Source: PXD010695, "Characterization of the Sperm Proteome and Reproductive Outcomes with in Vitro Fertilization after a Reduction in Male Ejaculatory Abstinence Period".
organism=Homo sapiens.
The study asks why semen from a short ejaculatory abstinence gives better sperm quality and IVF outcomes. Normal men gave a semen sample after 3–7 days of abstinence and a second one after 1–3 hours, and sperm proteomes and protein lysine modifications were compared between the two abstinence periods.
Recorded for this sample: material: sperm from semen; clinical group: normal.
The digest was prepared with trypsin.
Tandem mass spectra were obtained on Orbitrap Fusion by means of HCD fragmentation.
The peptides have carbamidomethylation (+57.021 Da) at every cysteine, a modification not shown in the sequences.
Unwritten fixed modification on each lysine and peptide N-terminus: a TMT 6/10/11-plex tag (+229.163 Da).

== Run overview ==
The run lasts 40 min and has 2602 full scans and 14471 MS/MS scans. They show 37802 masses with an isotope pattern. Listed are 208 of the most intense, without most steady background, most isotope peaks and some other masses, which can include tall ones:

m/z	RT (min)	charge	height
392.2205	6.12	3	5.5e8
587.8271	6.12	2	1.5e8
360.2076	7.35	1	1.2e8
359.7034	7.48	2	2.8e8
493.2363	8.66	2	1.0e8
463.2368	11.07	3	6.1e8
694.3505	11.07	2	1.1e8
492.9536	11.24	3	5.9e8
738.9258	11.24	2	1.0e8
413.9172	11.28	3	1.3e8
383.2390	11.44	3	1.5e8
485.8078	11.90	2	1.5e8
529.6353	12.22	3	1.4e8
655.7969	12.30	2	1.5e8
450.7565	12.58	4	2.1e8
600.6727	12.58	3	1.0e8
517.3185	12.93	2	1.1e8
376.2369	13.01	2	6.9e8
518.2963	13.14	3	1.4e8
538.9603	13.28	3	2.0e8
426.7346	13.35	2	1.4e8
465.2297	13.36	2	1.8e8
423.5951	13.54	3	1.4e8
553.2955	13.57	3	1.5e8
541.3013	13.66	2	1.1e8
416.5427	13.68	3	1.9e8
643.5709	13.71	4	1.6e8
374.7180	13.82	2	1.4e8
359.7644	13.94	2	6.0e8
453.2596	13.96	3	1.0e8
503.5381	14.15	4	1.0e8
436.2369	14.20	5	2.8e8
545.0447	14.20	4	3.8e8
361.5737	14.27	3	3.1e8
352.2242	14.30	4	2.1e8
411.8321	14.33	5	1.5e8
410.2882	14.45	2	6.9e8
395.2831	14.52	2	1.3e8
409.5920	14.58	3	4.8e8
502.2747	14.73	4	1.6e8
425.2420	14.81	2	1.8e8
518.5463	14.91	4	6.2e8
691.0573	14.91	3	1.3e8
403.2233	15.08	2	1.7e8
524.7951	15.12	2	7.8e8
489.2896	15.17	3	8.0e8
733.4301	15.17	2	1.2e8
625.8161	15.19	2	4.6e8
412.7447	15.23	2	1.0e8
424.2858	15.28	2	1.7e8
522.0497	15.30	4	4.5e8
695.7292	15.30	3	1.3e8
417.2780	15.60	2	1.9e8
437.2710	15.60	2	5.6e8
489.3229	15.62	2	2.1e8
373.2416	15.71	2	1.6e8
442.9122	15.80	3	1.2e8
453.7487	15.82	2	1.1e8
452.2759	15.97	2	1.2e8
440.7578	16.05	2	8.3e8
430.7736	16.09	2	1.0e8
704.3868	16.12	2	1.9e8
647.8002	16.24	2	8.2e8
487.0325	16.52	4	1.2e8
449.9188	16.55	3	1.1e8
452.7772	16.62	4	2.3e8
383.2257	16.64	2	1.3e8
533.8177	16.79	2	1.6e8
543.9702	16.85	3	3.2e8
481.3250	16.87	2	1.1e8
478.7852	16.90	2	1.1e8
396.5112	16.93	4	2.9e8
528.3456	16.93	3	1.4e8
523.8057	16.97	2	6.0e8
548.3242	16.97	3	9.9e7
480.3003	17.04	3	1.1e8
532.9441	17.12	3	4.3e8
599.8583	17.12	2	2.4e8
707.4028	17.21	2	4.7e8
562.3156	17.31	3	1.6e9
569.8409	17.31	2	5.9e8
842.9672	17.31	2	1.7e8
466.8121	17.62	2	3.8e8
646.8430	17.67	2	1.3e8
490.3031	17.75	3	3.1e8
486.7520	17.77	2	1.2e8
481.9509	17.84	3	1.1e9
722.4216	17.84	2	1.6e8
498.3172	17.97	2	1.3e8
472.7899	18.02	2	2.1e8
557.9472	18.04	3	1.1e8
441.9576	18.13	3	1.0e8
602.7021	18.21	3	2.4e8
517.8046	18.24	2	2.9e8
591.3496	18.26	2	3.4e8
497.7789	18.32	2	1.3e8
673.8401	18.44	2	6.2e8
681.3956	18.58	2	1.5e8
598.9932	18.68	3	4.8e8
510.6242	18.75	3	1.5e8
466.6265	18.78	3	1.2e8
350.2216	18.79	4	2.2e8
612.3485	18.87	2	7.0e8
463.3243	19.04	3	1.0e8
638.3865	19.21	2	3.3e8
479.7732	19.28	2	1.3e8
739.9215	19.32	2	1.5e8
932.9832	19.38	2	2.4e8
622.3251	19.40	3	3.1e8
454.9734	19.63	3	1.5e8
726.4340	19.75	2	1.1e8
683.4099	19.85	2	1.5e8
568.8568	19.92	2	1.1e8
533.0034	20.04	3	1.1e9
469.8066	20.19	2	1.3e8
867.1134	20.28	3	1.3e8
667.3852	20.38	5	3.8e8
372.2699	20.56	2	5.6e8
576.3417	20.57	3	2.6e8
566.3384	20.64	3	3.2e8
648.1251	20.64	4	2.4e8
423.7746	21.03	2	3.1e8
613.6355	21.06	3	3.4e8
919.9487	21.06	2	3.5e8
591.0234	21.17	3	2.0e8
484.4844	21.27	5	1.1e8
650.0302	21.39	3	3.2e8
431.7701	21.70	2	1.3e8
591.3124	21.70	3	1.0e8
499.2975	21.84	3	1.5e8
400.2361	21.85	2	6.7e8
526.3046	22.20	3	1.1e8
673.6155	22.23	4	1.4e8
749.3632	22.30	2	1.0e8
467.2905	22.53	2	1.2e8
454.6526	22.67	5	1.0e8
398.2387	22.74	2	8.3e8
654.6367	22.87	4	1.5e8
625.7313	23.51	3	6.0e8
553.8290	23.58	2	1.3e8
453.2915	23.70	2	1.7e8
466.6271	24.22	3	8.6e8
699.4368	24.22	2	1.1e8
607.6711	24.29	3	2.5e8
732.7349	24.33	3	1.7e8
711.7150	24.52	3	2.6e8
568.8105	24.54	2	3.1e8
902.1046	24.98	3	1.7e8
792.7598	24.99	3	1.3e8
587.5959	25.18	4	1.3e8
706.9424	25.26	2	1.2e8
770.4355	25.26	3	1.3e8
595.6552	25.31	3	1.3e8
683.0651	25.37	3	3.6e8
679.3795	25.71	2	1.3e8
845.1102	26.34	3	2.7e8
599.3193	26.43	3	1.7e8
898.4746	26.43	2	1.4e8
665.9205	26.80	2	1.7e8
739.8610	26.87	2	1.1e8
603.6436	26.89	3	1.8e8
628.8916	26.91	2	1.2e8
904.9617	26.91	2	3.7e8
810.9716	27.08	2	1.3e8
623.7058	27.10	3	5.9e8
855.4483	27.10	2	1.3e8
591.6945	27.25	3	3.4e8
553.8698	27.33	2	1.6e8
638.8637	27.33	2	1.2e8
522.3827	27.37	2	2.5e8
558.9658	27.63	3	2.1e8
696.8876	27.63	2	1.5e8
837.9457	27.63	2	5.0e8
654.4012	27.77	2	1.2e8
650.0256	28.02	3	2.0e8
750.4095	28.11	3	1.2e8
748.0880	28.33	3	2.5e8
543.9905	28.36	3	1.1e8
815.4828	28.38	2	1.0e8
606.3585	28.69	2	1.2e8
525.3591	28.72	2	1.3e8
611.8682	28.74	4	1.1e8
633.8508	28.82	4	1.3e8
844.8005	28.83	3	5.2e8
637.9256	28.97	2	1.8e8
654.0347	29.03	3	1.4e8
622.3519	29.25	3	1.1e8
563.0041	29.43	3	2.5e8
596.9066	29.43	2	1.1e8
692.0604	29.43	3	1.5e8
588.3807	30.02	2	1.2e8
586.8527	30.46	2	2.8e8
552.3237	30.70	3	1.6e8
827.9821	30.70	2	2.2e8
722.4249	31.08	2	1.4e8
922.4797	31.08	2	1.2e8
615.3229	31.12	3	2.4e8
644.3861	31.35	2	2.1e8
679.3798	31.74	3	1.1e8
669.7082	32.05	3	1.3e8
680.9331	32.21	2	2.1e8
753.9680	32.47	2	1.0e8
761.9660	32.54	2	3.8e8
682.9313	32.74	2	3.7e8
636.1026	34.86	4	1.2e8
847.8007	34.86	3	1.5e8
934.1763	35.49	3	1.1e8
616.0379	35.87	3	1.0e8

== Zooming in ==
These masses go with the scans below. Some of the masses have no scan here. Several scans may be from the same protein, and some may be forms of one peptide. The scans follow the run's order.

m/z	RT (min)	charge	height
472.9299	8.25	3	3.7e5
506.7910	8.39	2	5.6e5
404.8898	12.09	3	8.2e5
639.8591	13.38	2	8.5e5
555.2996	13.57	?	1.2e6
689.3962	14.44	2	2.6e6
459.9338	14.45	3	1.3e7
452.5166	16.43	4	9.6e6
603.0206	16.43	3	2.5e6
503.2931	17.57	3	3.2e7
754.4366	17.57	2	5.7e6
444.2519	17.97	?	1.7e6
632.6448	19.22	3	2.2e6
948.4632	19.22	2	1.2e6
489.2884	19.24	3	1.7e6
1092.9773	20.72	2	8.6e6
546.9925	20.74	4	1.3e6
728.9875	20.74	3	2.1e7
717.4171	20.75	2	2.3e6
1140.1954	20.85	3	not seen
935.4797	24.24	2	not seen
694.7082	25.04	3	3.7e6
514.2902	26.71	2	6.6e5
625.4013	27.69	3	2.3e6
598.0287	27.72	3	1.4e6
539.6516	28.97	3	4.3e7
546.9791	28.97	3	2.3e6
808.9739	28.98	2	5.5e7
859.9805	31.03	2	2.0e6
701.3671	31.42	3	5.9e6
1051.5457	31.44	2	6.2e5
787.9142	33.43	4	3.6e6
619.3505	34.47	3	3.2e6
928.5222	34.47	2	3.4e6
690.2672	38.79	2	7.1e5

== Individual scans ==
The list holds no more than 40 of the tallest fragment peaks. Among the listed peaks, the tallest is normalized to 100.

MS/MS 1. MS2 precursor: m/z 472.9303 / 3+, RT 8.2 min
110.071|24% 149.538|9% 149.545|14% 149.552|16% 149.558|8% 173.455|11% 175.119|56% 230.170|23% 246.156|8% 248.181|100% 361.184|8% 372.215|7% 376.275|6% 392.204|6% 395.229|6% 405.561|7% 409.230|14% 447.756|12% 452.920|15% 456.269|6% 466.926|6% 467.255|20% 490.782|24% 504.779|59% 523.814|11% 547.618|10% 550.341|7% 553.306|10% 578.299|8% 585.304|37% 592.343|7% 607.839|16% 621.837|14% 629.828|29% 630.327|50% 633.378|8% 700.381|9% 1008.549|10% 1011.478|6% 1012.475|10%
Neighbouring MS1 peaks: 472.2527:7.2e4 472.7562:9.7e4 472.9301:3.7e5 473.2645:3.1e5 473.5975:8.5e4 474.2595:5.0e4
Peaks accounted for: no ion series assigned
Rank 1: unidentified

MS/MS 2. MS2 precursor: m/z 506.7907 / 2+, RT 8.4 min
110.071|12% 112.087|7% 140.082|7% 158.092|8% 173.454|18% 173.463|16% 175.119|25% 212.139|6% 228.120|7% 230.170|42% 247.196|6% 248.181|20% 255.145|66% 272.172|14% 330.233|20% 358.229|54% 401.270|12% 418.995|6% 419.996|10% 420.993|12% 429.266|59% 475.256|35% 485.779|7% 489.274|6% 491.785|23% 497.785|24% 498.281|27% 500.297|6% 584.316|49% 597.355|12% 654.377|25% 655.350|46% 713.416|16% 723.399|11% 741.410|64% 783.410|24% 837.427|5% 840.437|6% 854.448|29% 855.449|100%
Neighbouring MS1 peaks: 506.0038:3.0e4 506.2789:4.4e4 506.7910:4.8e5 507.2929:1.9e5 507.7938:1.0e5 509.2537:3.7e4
Peaks accounted for: 112.087 = immonium R-NH3, 158.092 = y1-NH3, 175.119 = y1, 230.170 = whole tag, 255.145 = y2-NH3, 272.172 = y2, 330.233 = a1, 358.229 = b1, 401.270 = a2, 429.266 = b2, 497.785 = parent-H2O²⁺, 498.281 = parent-NH3²⁺, 584.316 = y6, 597.355 = b4, 654.377 = b5, 655.350 = y7, 713.416 = a6, 723.399 = b6-H2O, 741.410 = b6
Rank 1: QAPAGSPR - 0.99

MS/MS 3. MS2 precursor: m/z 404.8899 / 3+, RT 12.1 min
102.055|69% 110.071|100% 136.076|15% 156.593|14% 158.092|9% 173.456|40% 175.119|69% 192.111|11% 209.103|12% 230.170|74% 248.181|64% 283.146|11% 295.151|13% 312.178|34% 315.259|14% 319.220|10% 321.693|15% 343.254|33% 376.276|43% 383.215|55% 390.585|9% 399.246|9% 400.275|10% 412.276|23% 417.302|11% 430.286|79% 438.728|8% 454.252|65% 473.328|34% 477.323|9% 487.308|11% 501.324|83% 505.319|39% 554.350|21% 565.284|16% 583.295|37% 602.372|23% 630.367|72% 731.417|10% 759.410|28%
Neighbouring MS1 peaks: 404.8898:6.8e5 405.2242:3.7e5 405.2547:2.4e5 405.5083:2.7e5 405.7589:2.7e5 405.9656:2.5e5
Peaks accounted for: 102.055 = immonium E, 110.071 = immonium H, 156.593 = y2²⁺, 158.092 = y1-NH3, 175.119 = y1, 192.111 = y3²⁺, 209.103 = int(AH), 230.170 = whole tag, 283.146 = y5-H2O²⁺, 295.151 = y2-NH3, 312.178 = y2, 315.259 = a1, 343.254 = b1, 383.215 = y3, 412.276 = b2-H2O, 430.286 = b2, 454.252 = y4, 473.328 = a3, 501.324 = b3, 565.284 = y5-H2O, 583.295 = y5, 602.372 = a4, 630.367 = b4, 731.417 = a5, 759.410 = b5
Rank 1: LSAEEAAHR - 0.99

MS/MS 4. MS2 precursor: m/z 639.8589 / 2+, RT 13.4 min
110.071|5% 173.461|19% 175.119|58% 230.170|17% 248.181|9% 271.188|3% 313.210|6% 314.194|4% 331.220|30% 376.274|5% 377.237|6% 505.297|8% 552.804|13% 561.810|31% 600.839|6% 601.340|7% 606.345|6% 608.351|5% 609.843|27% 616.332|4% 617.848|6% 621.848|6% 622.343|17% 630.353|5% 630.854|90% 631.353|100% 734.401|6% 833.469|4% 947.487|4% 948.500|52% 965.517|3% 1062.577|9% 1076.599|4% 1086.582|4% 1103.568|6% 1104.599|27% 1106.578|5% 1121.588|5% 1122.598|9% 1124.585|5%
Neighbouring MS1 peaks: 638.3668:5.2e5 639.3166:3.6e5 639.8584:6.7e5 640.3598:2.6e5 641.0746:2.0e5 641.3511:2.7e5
Peaks accounted for: 175.119 = y1, 230.170 = whole tag, 313.210 = y2-H2O, 314.194 = y2-NH3, 331.220 = y2, 377.237 = b1, 505.297 = b2, 552.804 = b7²⁺, 606.345 = b3, 630.854 = parent-H2O²⁺, 631.353 = parent-H2O²⁺ 13C, 734.401 = b4, 833.469 = b5, 948.500 = b6, 1076.599 = a7, 1086.582 = b7-H2O, 1104.599 = b7
Rank 1: FQTQVDRR - 0.99

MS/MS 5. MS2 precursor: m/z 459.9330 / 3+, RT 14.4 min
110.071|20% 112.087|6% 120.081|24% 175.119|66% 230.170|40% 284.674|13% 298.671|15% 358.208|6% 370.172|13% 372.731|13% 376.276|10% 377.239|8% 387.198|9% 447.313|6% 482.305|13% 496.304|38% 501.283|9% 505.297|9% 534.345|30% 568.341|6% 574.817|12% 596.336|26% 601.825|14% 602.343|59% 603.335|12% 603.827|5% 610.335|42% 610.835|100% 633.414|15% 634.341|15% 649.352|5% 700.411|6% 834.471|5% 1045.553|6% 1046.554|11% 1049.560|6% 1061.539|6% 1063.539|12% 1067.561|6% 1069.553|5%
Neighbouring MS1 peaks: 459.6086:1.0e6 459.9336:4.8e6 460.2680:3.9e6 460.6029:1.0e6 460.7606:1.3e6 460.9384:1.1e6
Peaks accounted for: 112.087 = immonium R-NH3, 120.081 = immonium F, 175.119 = y1, 230.170 = whole tag, 370.172 = y3-NH3, 372.731 = y4²⁺, 377.239 = b1, 387.198 = y3, 496.304 = b4²⁺, 501.283 = y6²⁺, 505.297 = b2, 602.343 = b6²⁺, 634.341 = b3
Rank 1: FQEKPDR - 0.99

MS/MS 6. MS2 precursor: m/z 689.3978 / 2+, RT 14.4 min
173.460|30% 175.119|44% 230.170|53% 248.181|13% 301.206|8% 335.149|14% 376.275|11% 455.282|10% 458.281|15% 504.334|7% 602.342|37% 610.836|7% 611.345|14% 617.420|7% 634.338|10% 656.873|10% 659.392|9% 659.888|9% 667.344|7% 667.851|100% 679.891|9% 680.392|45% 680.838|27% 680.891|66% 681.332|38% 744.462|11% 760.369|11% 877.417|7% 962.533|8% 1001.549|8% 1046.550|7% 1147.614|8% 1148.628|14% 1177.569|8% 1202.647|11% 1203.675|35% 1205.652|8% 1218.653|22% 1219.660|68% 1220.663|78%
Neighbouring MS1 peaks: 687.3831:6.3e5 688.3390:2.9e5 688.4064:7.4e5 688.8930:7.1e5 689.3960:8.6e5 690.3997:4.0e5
The same neutral mass as scan 5, at another charge and at about the same time. Recurring here: that scan's b3, b6²⁺ and y1.
Peaks accounted for: 175.119 = y1, 230.170 = whole tag, 602.342 = b6²⁺, 634.338 = b3, 680.392 = parent-H2O²⁺, 680.891 = parent-NH3²⁺, 744.462 = y4, 1001.549 = y6, 1203.675 = b6
Rank 1: FQEKPDR - 0.70; else other - 0.30

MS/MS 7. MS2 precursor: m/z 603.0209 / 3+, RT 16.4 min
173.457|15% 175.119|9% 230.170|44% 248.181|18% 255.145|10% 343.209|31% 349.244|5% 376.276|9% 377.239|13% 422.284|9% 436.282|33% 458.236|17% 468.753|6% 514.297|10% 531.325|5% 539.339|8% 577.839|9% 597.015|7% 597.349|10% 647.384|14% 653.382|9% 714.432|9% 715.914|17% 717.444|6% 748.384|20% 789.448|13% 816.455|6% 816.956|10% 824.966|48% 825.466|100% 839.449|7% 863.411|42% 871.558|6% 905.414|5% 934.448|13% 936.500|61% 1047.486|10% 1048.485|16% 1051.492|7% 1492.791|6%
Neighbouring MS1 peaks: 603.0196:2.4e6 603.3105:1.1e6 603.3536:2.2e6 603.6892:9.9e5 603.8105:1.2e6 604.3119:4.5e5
Peaks accounted for: 230.170 = whole tag, 349.244 = a1, 376.276 = y1, 377.239 = b1, 436.282 = b3²⁺, 468.753 = y6²⁺, 514.297 = b2, 539.339 = y2, 577.839 = b6²⁺, 597.015 = parent-H2O³⁺, 597.349 = parent-NH3³⁺, 647.384 = y7²⁺, 653.382 = y3, 715.914 = y8²⁺, 839.449 = y5, 871.558 = b3, 936.500 = y6
Rank 1: FHKPGENYK - 0.99

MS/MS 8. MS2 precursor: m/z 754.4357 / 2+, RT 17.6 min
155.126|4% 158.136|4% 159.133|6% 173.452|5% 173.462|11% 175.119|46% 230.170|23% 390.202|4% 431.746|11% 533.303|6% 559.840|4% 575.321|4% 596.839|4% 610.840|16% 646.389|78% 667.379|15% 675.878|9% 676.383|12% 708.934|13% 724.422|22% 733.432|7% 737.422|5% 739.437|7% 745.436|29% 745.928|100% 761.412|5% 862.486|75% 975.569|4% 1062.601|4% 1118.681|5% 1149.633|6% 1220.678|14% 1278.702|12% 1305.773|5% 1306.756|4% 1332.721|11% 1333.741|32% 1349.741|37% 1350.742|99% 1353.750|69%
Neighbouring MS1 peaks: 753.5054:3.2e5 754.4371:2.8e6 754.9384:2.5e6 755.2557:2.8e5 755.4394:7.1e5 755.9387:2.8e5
Peaks accounted for: 175.119 = y1, 230.170 = whole tag, 390.202 = b1, 533.303 = y5, 559.840 = y8²⁺, 575.321 = b6²⁺, 610.840 = b7²⁺, 646.389 = y6, 667.379 = b8²⁺, 745.436 = parent-H2O²⁺, 745.928 = parent-NH3²⁺, 761.412 = y7, 862.486 = b3, 975.569 = b4, 1062.601 = b5, 1118.681 = y8, 1149.633 = b6, 1220.678 = b7
Rank 1: CKDISSALR - 0.99

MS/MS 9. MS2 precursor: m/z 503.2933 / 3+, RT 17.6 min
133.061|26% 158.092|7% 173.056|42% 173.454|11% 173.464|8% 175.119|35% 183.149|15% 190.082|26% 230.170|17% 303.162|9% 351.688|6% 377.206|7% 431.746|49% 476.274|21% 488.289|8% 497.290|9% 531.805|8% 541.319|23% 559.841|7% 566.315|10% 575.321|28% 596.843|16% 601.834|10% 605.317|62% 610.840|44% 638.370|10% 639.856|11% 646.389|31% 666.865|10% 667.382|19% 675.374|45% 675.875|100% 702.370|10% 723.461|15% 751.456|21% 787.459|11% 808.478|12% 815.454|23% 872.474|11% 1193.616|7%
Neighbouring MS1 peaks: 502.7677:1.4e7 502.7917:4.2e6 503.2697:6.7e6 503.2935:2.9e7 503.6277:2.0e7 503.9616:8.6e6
The same neutral mass as scan 8, at another charge and at about the same time. The peaks in common include that scan's b6²⁺, b7²⁺, b8²⁺, y1, y6 and y8²⁺.
Peaks accounted for: 158.092 = y1-NH3, 175.119 = y1, 230.170 = whole tag, 431.746 = b3²⁺, 488.289 = b4²⁺, 497.290 = parent-H2O³⁺, 531.805 = b5²⁺, 559.841 = y8²⁺, 566.315 = b6-H2O²⁺, 575.321 = b6²⁺, 601.834 = b7-H2O²⁺, 610.840 = b7²⁺, 646.389 = y6, 667.382 = b8²⁺
Rank 1: CKDISSALR - 0.99

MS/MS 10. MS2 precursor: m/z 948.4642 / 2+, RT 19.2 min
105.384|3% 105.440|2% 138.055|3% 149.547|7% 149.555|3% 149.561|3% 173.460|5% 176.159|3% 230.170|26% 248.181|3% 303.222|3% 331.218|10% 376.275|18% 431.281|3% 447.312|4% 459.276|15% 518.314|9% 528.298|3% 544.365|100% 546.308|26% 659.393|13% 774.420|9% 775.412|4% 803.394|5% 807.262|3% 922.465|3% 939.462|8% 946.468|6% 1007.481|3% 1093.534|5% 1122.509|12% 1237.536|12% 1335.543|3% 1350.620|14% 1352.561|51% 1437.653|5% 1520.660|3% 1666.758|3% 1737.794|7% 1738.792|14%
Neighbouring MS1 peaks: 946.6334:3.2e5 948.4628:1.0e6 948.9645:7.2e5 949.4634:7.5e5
Peaks accounted for: 230.170 = whole tag, 303.222 = a1, 331.218 = b1, 376.275 = y1, 431.281 = a2, 447.312 = y2, 459.276 = b2, 518.314 = a3, 528.298 = b3-H2O, 544.365 = y3, 546.308 = b3, 659.393 = y4, 774.420 = y5, 803.394 = b5, 939.462 = parent-H2O²⁺, 946.468 = y7, 1007.481 = b7, 1093.534 = y8, 1122.509 = b8, 1237.536 = b9, 1335.543 = b10-NH3, 1350.620 = y10, 1352.561 = b10, 1437.653 = y11, 1520.660 = b12
Rank 1: TQSPCFGDDDPAK - 0.99

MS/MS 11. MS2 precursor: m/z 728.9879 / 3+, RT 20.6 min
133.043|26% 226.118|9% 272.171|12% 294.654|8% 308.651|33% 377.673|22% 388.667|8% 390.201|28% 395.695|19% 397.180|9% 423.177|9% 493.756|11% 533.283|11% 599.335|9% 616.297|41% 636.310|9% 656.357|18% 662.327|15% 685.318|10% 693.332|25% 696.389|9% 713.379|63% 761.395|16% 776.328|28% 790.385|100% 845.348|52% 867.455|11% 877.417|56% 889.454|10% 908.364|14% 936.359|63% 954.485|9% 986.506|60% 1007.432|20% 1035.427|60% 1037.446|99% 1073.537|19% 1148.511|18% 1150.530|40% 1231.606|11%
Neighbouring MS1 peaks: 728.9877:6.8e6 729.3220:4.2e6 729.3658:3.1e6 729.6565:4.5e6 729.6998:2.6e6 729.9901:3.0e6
Peaks accounted for: 133.043 = immonium C(cam), 272.171 = y2, 390.201 = b1, 395.695 = y7²⁺, 616.297 = b3, 636.310 = y5, 693.332 = y6, 776.328 = b4, 790.385 = y7, 877.417 = y8, 908.364 = a5, 936.359 = b5, 1007.432 = a6, 1035.427 = b6, 1037.446 = y9, 1148.511 = b7, 1150.530 = y10
Rank 1: CPECCVICSPGSYNPR - 0.99
Likely also present: GPSAGGGPGSGTSPQVEWTAR, charge 3, m/z 729.03; its peaks: 533.283 = y4, 599.335 = b5, 656.357 = b6, 662.327 = y5, 713.379 = b7, 761.395 = y6, 867.455 = b9, 889.454 = y7, 954.485 = b10, 986.506 = y8, 1073.537 = y9, 1231.606 = y11

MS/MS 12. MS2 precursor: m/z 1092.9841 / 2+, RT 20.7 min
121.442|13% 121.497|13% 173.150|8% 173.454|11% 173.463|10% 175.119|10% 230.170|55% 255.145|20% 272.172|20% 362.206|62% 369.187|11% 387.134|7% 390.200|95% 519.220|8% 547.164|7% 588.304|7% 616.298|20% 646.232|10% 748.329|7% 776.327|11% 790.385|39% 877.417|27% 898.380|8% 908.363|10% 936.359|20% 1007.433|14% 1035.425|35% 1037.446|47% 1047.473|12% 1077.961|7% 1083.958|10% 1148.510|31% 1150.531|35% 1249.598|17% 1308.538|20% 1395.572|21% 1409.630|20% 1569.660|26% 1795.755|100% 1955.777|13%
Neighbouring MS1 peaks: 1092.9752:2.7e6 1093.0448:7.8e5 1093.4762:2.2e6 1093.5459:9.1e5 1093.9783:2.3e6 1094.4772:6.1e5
Same neutral mass as scan 11, at another charge and at about the same time. Shared peaks include scan 11's b5, b6, b7, y2, y7, y8, y9 and y10.
Peaks accounted for: 175.119 = y1, 230.170 = whole tag, 255.145 = y2-NH3, 272.172 = y2, 362.206 = a1, 369.187 = y3-NH3, 387.134 = int(PEC), 390.200 = b1, 519.220 = int(PGSYN), 547.164 = int(PECC), 588.304 = a3, 616.298 = b3, 646.232 = int(PECCV), 748.329 = a4, 776.327 = b4, 790.385 = y7, 877.417 = y8, 898.380 = y15²⁺, 908.363 = a5, 936.359 = b5, 1007.433 = a6, 1035.425 = b6, 1037.446 = y9, 1148.510 = b7, 1150.531 = y10, 1249.598 = y11, 1308.538 = b8, 1395.572 = b9, 1409.630 = y12, 1569.660 = y13, 1795.755 = y15
Rank 1: CPECCVICSPGSYNPR - 0.90

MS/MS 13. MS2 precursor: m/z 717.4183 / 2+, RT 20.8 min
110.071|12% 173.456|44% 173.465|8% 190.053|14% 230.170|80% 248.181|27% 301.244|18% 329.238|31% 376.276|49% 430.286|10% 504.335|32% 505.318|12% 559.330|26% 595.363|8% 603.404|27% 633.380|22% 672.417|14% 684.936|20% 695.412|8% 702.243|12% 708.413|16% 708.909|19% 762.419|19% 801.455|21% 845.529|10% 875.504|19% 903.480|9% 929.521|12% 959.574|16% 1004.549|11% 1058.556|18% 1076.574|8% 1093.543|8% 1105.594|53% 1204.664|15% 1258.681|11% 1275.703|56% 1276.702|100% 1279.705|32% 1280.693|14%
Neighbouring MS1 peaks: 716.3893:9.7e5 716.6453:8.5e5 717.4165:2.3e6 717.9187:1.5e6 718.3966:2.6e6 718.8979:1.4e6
Peaks accounted for: 230.170 = whole tag, 301.244 = a1, 329.238 = b1, 376.276 = y1, 430.286 = b2, 505.318 = y2, 559.330 = b3, 633.380 = y3, 672.417 = b4, 708.413 = parent-H2O²⁺, 708.909 = parent-NH3²⁺, 762.419 = y4, 801.455 = b5, 875.504 = y5, 929.521 = b6, 1004.549 = y6, 1058.556 = b7, 1105.594 = y7
Rank 1: VTELEQEK - 0.99

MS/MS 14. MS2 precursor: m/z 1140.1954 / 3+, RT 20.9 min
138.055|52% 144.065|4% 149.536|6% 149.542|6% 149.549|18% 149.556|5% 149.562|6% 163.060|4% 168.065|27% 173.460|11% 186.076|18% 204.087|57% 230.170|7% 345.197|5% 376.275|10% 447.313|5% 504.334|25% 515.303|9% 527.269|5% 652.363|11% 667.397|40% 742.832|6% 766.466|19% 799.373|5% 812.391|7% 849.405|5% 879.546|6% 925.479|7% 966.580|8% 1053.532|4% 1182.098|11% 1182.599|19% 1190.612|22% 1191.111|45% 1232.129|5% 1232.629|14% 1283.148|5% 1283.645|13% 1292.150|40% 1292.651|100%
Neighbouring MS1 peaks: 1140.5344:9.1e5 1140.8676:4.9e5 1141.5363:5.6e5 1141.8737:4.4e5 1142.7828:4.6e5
Peaks accounted for: 138.055 = HexNAc fragment oxonium, 144.065 = HexNAc fragment oxonium, 168.065 = HexNAc-2H2O oxonium, 186.076 = HexNAc-H2O oxonium, 204.087 = HexNAc oxonium, 230.170 = whole tag, 345.197 = b1, 376.275 = y1, 447.313 = y2, 504.334 = y3, 515.303 = b3, 527.269 = b7²⁺, 652.363 = b4, 667.397 = y4, 742.832 = b11-NH3²⁺, 766.466 = y5, 799.373 = b12-NH3²⁺, 812.391 = b5, 879.546 = y6, 925.479 = b6, 966.580 = y7, 1053.532 = b7, 1190.612 = Y0²⁺, 1191.111 = Y0²⁺ 13C, 1292.150 = Y1²⁺, 1292.651 = Y1²⁺ 13C
Rank 1: DGIHCLQCN[Glycan:HexNAc2Hex3Fuc1]SSLVYGAK - 0.90

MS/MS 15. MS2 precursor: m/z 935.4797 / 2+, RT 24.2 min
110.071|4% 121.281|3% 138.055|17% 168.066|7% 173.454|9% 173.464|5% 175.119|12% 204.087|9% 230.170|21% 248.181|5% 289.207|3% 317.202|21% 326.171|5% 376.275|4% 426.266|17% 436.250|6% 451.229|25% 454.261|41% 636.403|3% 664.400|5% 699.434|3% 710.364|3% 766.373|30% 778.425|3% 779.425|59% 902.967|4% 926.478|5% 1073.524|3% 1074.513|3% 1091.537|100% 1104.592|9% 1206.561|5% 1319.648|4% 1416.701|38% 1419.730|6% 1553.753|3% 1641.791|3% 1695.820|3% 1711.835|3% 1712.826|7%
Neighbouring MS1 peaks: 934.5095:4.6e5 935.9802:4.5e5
Peaks accounted for: 110.071 = immonium H, 175.119 = y1, 230.170 = whole tag, 289.207 = a1, 317.202 = b1, 326.171 = int(PLD), 426.266 = a2, 436.250 = b2-H2O, 451.229 = y3, 454.261 = b2, 636.403 = a4, 664.400 = b4, 710.364 = b11²⁺, 766.373 = y6, 779.425 = b5, 926.478 = parent-H2O²⁺, 1073.524 = y9-H2O, 1074.513 = y9-NH3, 1091.537 = y9, 1104.592 = b8, 1206.561 = y10, 1319.648 = y11, 1416.701 = y12, 1419.730 = b11, 1553.753 = y13
Rank 1: SHPLDPIDTVDFER - 0.99

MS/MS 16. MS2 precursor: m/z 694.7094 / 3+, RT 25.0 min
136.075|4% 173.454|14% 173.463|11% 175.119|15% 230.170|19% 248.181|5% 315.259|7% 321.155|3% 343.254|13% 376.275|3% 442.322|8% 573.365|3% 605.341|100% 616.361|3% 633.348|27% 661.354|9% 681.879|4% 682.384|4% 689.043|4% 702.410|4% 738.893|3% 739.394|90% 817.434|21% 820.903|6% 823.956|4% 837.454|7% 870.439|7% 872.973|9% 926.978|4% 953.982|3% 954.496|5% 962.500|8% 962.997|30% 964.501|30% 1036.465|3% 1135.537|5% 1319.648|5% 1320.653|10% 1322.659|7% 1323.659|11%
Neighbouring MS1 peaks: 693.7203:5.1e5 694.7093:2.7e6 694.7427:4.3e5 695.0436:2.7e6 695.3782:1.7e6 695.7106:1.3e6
Peaks accounted for: 136.075 = immonium Y, 175.119 = y1, 230.170 = whole tag, 315.259 = a1, 321.155 = y2-NH3, 343.254 = b1, 442.322 = b2, 573.365 = b3, 605.341 = y5, 616.361 = b7²⁺, 633.348 = y9²⁺, 661.354 = int(DGKM), 681.879 = b8²⁺, 682.384 = b8²⁺ 13C, 702.410 = b4, 739.394 = b9²⁺, 817.434 = b5, 820.903 = y12²⁺, 837.454 = b11²⁺, 870.439 = y13²⁺, 872.973 = b12²⁺
Rank 1: LVMEDGKMDPVAYR - 0.99

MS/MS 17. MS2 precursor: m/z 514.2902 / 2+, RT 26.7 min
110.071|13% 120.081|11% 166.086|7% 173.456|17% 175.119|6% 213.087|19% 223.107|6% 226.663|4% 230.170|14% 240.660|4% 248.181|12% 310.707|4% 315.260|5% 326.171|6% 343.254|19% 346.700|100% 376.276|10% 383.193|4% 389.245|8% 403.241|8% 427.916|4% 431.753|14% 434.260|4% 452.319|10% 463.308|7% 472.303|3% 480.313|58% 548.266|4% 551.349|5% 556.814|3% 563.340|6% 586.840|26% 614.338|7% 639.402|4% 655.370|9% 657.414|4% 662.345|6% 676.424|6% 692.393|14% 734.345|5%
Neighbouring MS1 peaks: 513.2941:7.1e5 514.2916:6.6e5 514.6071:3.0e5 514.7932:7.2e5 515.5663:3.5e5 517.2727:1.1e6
Peaks accounted for: 110.071 = immonium H, 120.081 = immonium F, 166.086 = y1, 213.087 = int(PD), 223.107 = y2, 230.170 = whole tag, 315.260 = a1, 326.171 = int(PDL), 343.254 = b1, 346.700 = b4²⁺, 383.193 = int(PDLG), 403.241 = b5²⁺, 431.753 = b6²⁺, 452.319 = a2, 480.313 = b2, 548.266 = y5, 692.393 = b4
Rank 1: LHPDLGF - 0.95

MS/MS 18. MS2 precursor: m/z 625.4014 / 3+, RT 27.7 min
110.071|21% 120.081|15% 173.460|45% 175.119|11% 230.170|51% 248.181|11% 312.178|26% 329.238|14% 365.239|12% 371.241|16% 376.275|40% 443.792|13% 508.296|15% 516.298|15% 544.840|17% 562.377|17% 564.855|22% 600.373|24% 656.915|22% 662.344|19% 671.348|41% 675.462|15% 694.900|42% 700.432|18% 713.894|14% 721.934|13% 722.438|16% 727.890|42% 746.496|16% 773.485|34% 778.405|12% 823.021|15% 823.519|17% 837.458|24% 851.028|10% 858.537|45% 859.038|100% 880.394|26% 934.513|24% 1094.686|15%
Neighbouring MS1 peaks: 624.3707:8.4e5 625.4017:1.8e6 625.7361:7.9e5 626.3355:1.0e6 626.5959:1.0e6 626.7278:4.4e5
Peaks accounted for: 230.170 = whole tag, 329.238 = b1, 365.239 = y5-NH3²⁺, 376.275 = y1, 443.792 = b4²⁺, 562.377 = y3, 564.855 = b6²⁺, 600.373 = b7²⁺, 656.915 = b8²⁺, 675.462 = y4, 700.432 = b9²⁺, 746.496 = y5, 773.485 = y10²⁺
Rank 1: VAEKLEALSVK - 0.99

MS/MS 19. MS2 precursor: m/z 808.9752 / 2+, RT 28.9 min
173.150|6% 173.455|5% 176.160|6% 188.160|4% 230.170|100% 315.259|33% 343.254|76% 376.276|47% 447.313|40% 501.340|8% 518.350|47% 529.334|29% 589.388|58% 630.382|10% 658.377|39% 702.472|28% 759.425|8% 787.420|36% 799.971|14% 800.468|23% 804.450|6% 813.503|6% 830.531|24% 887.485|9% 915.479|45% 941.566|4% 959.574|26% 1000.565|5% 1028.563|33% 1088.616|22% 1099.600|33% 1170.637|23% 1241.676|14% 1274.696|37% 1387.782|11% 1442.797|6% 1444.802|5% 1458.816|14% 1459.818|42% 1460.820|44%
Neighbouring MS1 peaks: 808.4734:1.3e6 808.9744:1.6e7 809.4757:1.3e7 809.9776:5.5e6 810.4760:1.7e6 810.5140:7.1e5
Peaks accounted for: 230.170 = whole tag, 315.259 = a1, 343.254 = b1, 376.276 = y1, 447.313 = y2, 501.340 = a2, 518.350 = y3, 529.334 = b2, 589.388 = y4, 630.382 = a3, 658.377 = b3, 702.472 = y5, 759.425 = a4, 787.420 = b4, 799.971 = parent-H2O²⁺, 800.468 = parent-NH3²⁺, 813.503 = y6-NH3, 830.531 = y6, 887.485 = a5, 915.479 = b5, 941.566 = y7-H2O, 959.574 = y7, 1000.565 = a6, 1028.563 = b6, 1088.616 = y8, 1099.600 = b7, 1170.637 = b8, 1241.676 = b9, 1274.696 = y9
Rank 1: LWEEQLAAAK - 0.99

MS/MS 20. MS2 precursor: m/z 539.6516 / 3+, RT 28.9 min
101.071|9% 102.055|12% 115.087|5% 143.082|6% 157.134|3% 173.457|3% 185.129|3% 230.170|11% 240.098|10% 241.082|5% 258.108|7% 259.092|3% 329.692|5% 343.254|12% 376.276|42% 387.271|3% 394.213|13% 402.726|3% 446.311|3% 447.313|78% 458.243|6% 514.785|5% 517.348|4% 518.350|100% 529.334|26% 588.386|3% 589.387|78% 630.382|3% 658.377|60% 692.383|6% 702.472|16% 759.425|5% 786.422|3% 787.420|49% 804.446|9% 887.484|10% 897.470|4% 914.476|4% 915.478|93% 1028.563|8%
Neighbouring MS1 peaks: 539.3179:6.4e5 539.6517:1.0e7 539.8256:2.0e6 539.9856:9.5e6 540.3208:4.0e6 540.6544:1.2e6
The same neutral mass as scan 19, at another charge and at about the same time. Recurring here: that scan's b4, b5, b6, y1, y2, y3, y4 and y5.
Peaks accounted for: 101.071 = immonium Q, 102.055 = immonium E, 115.087 = int(AA-CO), 143.082 = int(AA), 157.134 = int(LA-CO), 185.129 = int(LA), 230.170 = whole tag, 240.098 = int(EQ-H2O), 241.082 = int(EE-H2O), 258.108 = int(EQ), 259.092 = int(EE), 343.254 = b1, 376.276 = y1, 447.313 = y2, 518.350 = y3, 529.334 = b2, 589.387 = y4, 630.382 = a3, 658.377 = b3, 702.472 = y5, 759.425 = a4, 787.420 = b4, 887.484 = a5, 897.470 = b5-H2O, 915.478 = b5, 1028.563 = b6
Rank 1: LWEEQLAAAK - 0.99

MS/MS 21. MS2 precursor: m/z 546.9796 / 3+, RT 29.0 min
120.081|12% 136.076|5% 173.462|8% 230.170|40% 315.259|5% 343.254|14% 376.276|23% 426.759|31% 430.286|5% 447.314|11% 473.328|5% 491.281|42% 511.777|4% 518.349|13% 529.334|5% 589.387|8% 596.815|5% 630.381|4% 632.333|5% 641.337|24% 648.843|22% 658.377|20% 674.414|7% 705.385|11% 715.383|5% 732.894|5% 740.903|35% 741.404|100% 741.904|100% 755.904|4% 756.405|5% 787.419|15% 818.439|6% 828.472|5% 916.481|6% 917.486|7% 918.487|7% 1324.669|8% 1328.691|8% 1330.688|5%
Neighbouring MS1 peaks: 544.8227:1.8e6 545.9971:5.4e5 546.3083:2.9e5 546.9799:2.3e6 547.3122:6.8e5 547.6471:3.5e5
Peaks accounted for: no ion series assigned
Rank 1: no confident match

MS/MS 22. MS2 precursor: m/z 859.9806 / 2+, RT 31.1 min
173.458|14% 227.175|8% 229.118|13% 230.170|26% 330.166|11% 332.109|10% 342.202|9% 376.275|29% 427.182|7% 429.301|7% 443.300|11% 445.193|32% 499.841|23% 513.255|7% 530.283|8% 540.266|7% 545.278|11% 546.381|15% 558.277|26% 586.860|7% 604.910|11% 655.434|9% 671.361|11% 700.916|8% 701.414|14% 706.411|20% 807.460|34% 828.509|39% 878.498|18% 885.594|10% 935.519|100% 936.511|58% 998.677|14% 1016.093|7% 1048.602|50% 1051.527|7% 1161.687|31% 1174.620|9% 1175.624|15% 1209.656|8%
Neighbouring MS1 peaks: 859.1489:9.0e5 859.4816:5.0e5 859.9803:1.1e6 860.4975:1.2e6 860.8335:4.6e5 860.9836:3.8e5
Peaks accounted for: no ion series assigned
Rank 1: no peptide assigned

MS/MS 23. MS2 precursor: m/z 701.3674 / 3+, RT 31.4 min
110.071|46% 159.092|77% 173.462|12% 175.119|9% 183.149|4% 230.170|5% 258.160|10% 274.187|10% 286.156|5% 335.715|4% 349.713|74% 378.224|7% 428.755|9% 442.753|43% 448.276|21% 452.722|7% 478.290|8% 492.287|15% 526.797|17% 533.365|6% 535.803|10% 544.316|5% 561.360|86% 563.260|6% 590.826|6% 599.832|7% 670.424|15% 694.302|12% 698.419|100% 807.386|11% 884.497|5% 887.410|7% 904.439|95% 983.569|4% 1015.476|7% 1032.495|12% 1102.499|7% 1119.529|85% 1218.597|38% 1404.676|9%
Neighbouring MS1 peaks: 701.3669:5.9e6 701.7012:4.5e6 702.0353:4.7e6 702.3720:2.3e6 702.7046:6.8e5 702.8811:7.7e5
Peaks accounted for: 110.071 = immonium H, 159.092 = immonium W, 175.119 = y1, 230.170 = whole tag, 258.160 = int(WV-CO), 274.187 = y2, 286.156 = int(WV), 349.713 = b4²⁺, 442.753 = b5²⁺, 448.276 = b2, 452.722 = y7²⁺, 492.287 = b6²⁺, 526.797 = b7-H2O²⁺, 533.365 = a3, 535.803 = b7²⁺, 561.360 = b3, 563.260 = y4, 590.826 = b8-H2O²⁺, 599.832 = b8²⁺, 670.424 = a4, 694.302 = y5, 698.419 = b4, 807.386 = y6, 884.497 = b5, 887.410 = y7-NH3, 904.439 = y7, 983.569 = b6, 1015.476 = y8-NH3, 1032.495 = y8, 1102.499 = y9-NH3, 1119.529 = y9, 1218.597 = y10, 1404.676 = y11
Rank 1: AFIHWVSQPLMCEVR - 0.99

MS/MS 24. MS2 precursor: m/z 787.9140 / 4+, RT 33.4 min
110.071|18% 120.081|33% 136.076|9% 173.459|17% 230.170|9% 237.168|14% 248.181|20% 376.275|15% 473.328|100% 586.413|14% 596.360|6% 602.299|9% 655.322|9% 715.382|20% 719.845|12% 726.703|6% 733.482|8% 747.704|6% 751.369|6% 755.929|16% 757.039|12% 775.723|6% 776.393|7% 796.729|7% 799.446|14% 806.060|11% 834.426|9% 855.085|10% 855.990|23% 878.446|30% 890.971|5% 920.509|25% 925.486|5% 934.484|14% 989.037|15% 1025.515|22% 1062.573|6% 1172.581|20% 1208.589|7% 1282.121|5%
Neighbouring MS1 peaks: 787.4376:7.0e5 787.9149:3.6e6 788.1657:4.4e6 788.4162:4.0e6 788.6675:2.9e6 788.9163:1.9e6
Peaks accounted for: no ion series assigned
Rank 1: unidentified

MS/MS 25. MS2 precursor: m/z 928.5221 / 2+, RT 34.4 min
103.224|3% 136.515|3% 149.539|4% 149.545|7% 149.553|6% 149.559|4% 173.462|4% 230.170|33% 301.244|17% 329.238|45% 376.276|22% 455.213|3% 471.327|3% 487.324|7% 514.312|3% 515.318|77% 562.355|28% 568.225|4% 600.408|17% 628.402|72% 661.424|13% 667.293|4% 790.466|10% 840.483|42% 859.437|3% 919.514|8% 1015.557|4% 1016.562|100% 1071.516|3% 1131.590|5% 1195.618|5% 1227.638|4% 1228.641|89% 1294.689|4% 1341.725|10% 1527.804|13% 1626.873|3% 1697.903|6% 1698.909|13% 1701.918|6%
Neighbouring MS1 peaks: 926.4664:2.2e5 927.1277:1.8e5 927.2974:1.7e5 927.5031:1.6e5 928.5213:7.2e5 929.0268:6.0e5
Peaks accounted for: 230.170 = whole tag, 301.244 = a1, 329.238 = b1, 376.276 = y1, 455.213 = int(PEEV), 487.324 = a2, 515.318 = b2, 562.355 = y2, 568.225 = int(PDPEE), 600.408 = a3, 628.402 = b3, 661.424 = y3, 667.293 = int(PDPEEV), 790.466 = y4, 840.483 = b5, 919.514 = y5, 1016.562 = y6, 1131.590 = y7, 1195.618 = b8, 1228.641 = y8, 1294.689 = b9, 1341.725 = y9, 1527.804 = y10
Rank 1: VWIPDPEEVWK - 0.99

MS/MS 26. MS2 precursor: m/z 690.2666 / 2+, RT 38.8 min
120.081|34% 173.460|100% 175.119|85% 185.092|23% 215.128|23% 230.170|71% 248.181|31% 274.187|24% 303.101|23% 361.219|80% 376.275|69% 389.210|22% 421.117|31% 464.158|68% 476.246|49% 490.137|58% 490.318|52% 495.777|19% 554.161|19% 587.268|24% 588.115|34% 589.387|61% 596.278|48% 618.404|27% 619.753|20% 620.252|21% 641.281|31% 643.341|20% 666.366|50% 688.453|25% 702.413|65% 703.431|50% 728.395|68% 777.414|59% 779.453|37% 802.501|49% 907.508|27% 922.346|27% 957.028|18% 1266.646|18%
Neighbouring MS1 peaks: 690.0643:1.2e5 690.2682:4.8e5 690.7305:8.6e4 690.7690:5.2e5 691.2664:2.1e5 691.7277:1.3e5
Peaks accounted for: no ion series assigned
Rank 1: not identified

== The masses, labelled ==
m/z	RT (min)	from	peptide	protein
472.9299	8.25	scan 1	unknown	-
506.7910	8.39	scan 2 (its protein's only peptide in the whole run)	QAPAGSPR	RXYLT1 (rests on one peptide)
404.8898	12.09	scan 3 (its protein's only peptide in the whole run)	LSAEEAAHR	NBEAL2 (rests on one peptide)
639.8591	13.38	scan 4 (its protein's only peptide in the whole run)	FQTQVDRR	SCRN2 (rests on one peptide)
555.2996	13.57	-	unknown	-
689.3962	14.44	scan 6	FQEKPDR (uncertain)	SCRN1, if the peptide is right
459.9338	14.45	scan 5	FQEKPDR	SCRN1
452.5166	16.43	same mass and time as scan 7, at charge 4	FHKPGENYK	QARS1
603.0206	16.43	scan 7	FHKPGENYK	QARS1
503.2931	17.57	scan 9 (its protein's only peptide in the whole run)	CKDISSALR	RNH1 (rests on one peptide)
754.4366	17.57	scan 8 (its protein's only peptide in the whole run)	CKDISSALR	RNH1 (rests on one peptide)
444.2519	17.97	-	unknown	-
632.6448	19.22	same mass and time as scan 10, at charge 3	TQSPCFGDDDPAK	SCRN1
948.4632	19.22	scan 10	TQSPCFGDDDPAK	SCRN1
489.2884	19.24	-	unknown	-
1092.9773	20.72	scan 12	CPECCVICSPGSYNPR	ZPBP
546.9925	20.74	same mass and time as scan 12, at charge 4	CPECCVICSPGSYNPR	ZPBP
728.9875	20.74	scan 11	CPECCVICSPGSYNPR	ZPBP
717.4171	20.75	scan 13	VTELEQEK	MYO5A
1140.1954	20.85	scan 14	DGIHCLQCN[Glycan:HexNAc2Hex3Fuc1]SSLVYGAK	ZPBP
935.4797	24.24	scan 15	SHPLDPIDTVDFER	QARS1
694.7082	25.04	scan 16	LVMEDGKMDPVAYR	QARS1
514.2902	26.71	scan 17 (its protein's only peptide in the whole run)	LHPDLGF	SCFD2 (rests on one peptide)
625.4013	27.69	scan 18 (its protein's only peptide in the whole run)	VAEKLEALSVK	RANBP1 (rests on one peptide)
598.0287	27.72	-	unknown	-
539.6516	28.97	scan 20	LWEEQLAAAK	PRKCSH
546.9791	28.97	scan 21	unknown	-
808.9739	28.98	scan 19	LWEEQLAAAK	PRKCSH
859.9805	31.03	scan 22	unknown	-
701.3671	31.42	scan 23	AFIHWVSQPLMCEVR	QARS1
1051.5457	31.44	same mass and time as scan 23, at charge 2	AFIHWVSQPLMCEVR	QARS1
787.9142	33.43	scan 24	unknown	-
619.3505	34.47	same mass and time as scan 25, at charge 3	VWIPDPEEVWK	MYO5A (or a close relative)
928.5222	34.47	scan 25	VWIPDPEEVWK	MYO5A (or a close relative)
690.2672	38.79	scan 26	unknown	-

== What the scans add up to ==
- Scans 5 and 10: 2 peptides of Secernin-1 (SCRN1, Q12765). These scans cover residues 320-332 and 337-343 of its 414 residues. Scan 6 may belong here too.
- Scans 7, 15, 16 and 23: 4 peptides of Glutamine--tRNA ligase (QARS1, P47897). These scans cover residues 96-109, 231-239, 406-419 and 676-690 of its 775 residues.
- Scans 11, 12 and 14: 2 peptides of Zona pellucida-binding protein 1 (ZPBP, Q9BS86). These scans cover residues 316-348 of its 351 residues.
- Scans 13 and 25: 2 peptides of Unconventional myosin-Va (MYO5A, Q9Y4I1). These scans cover residues 13-23 and 1162-1169 of its 1855 residues. 1 of the peptides could also come from a close relative.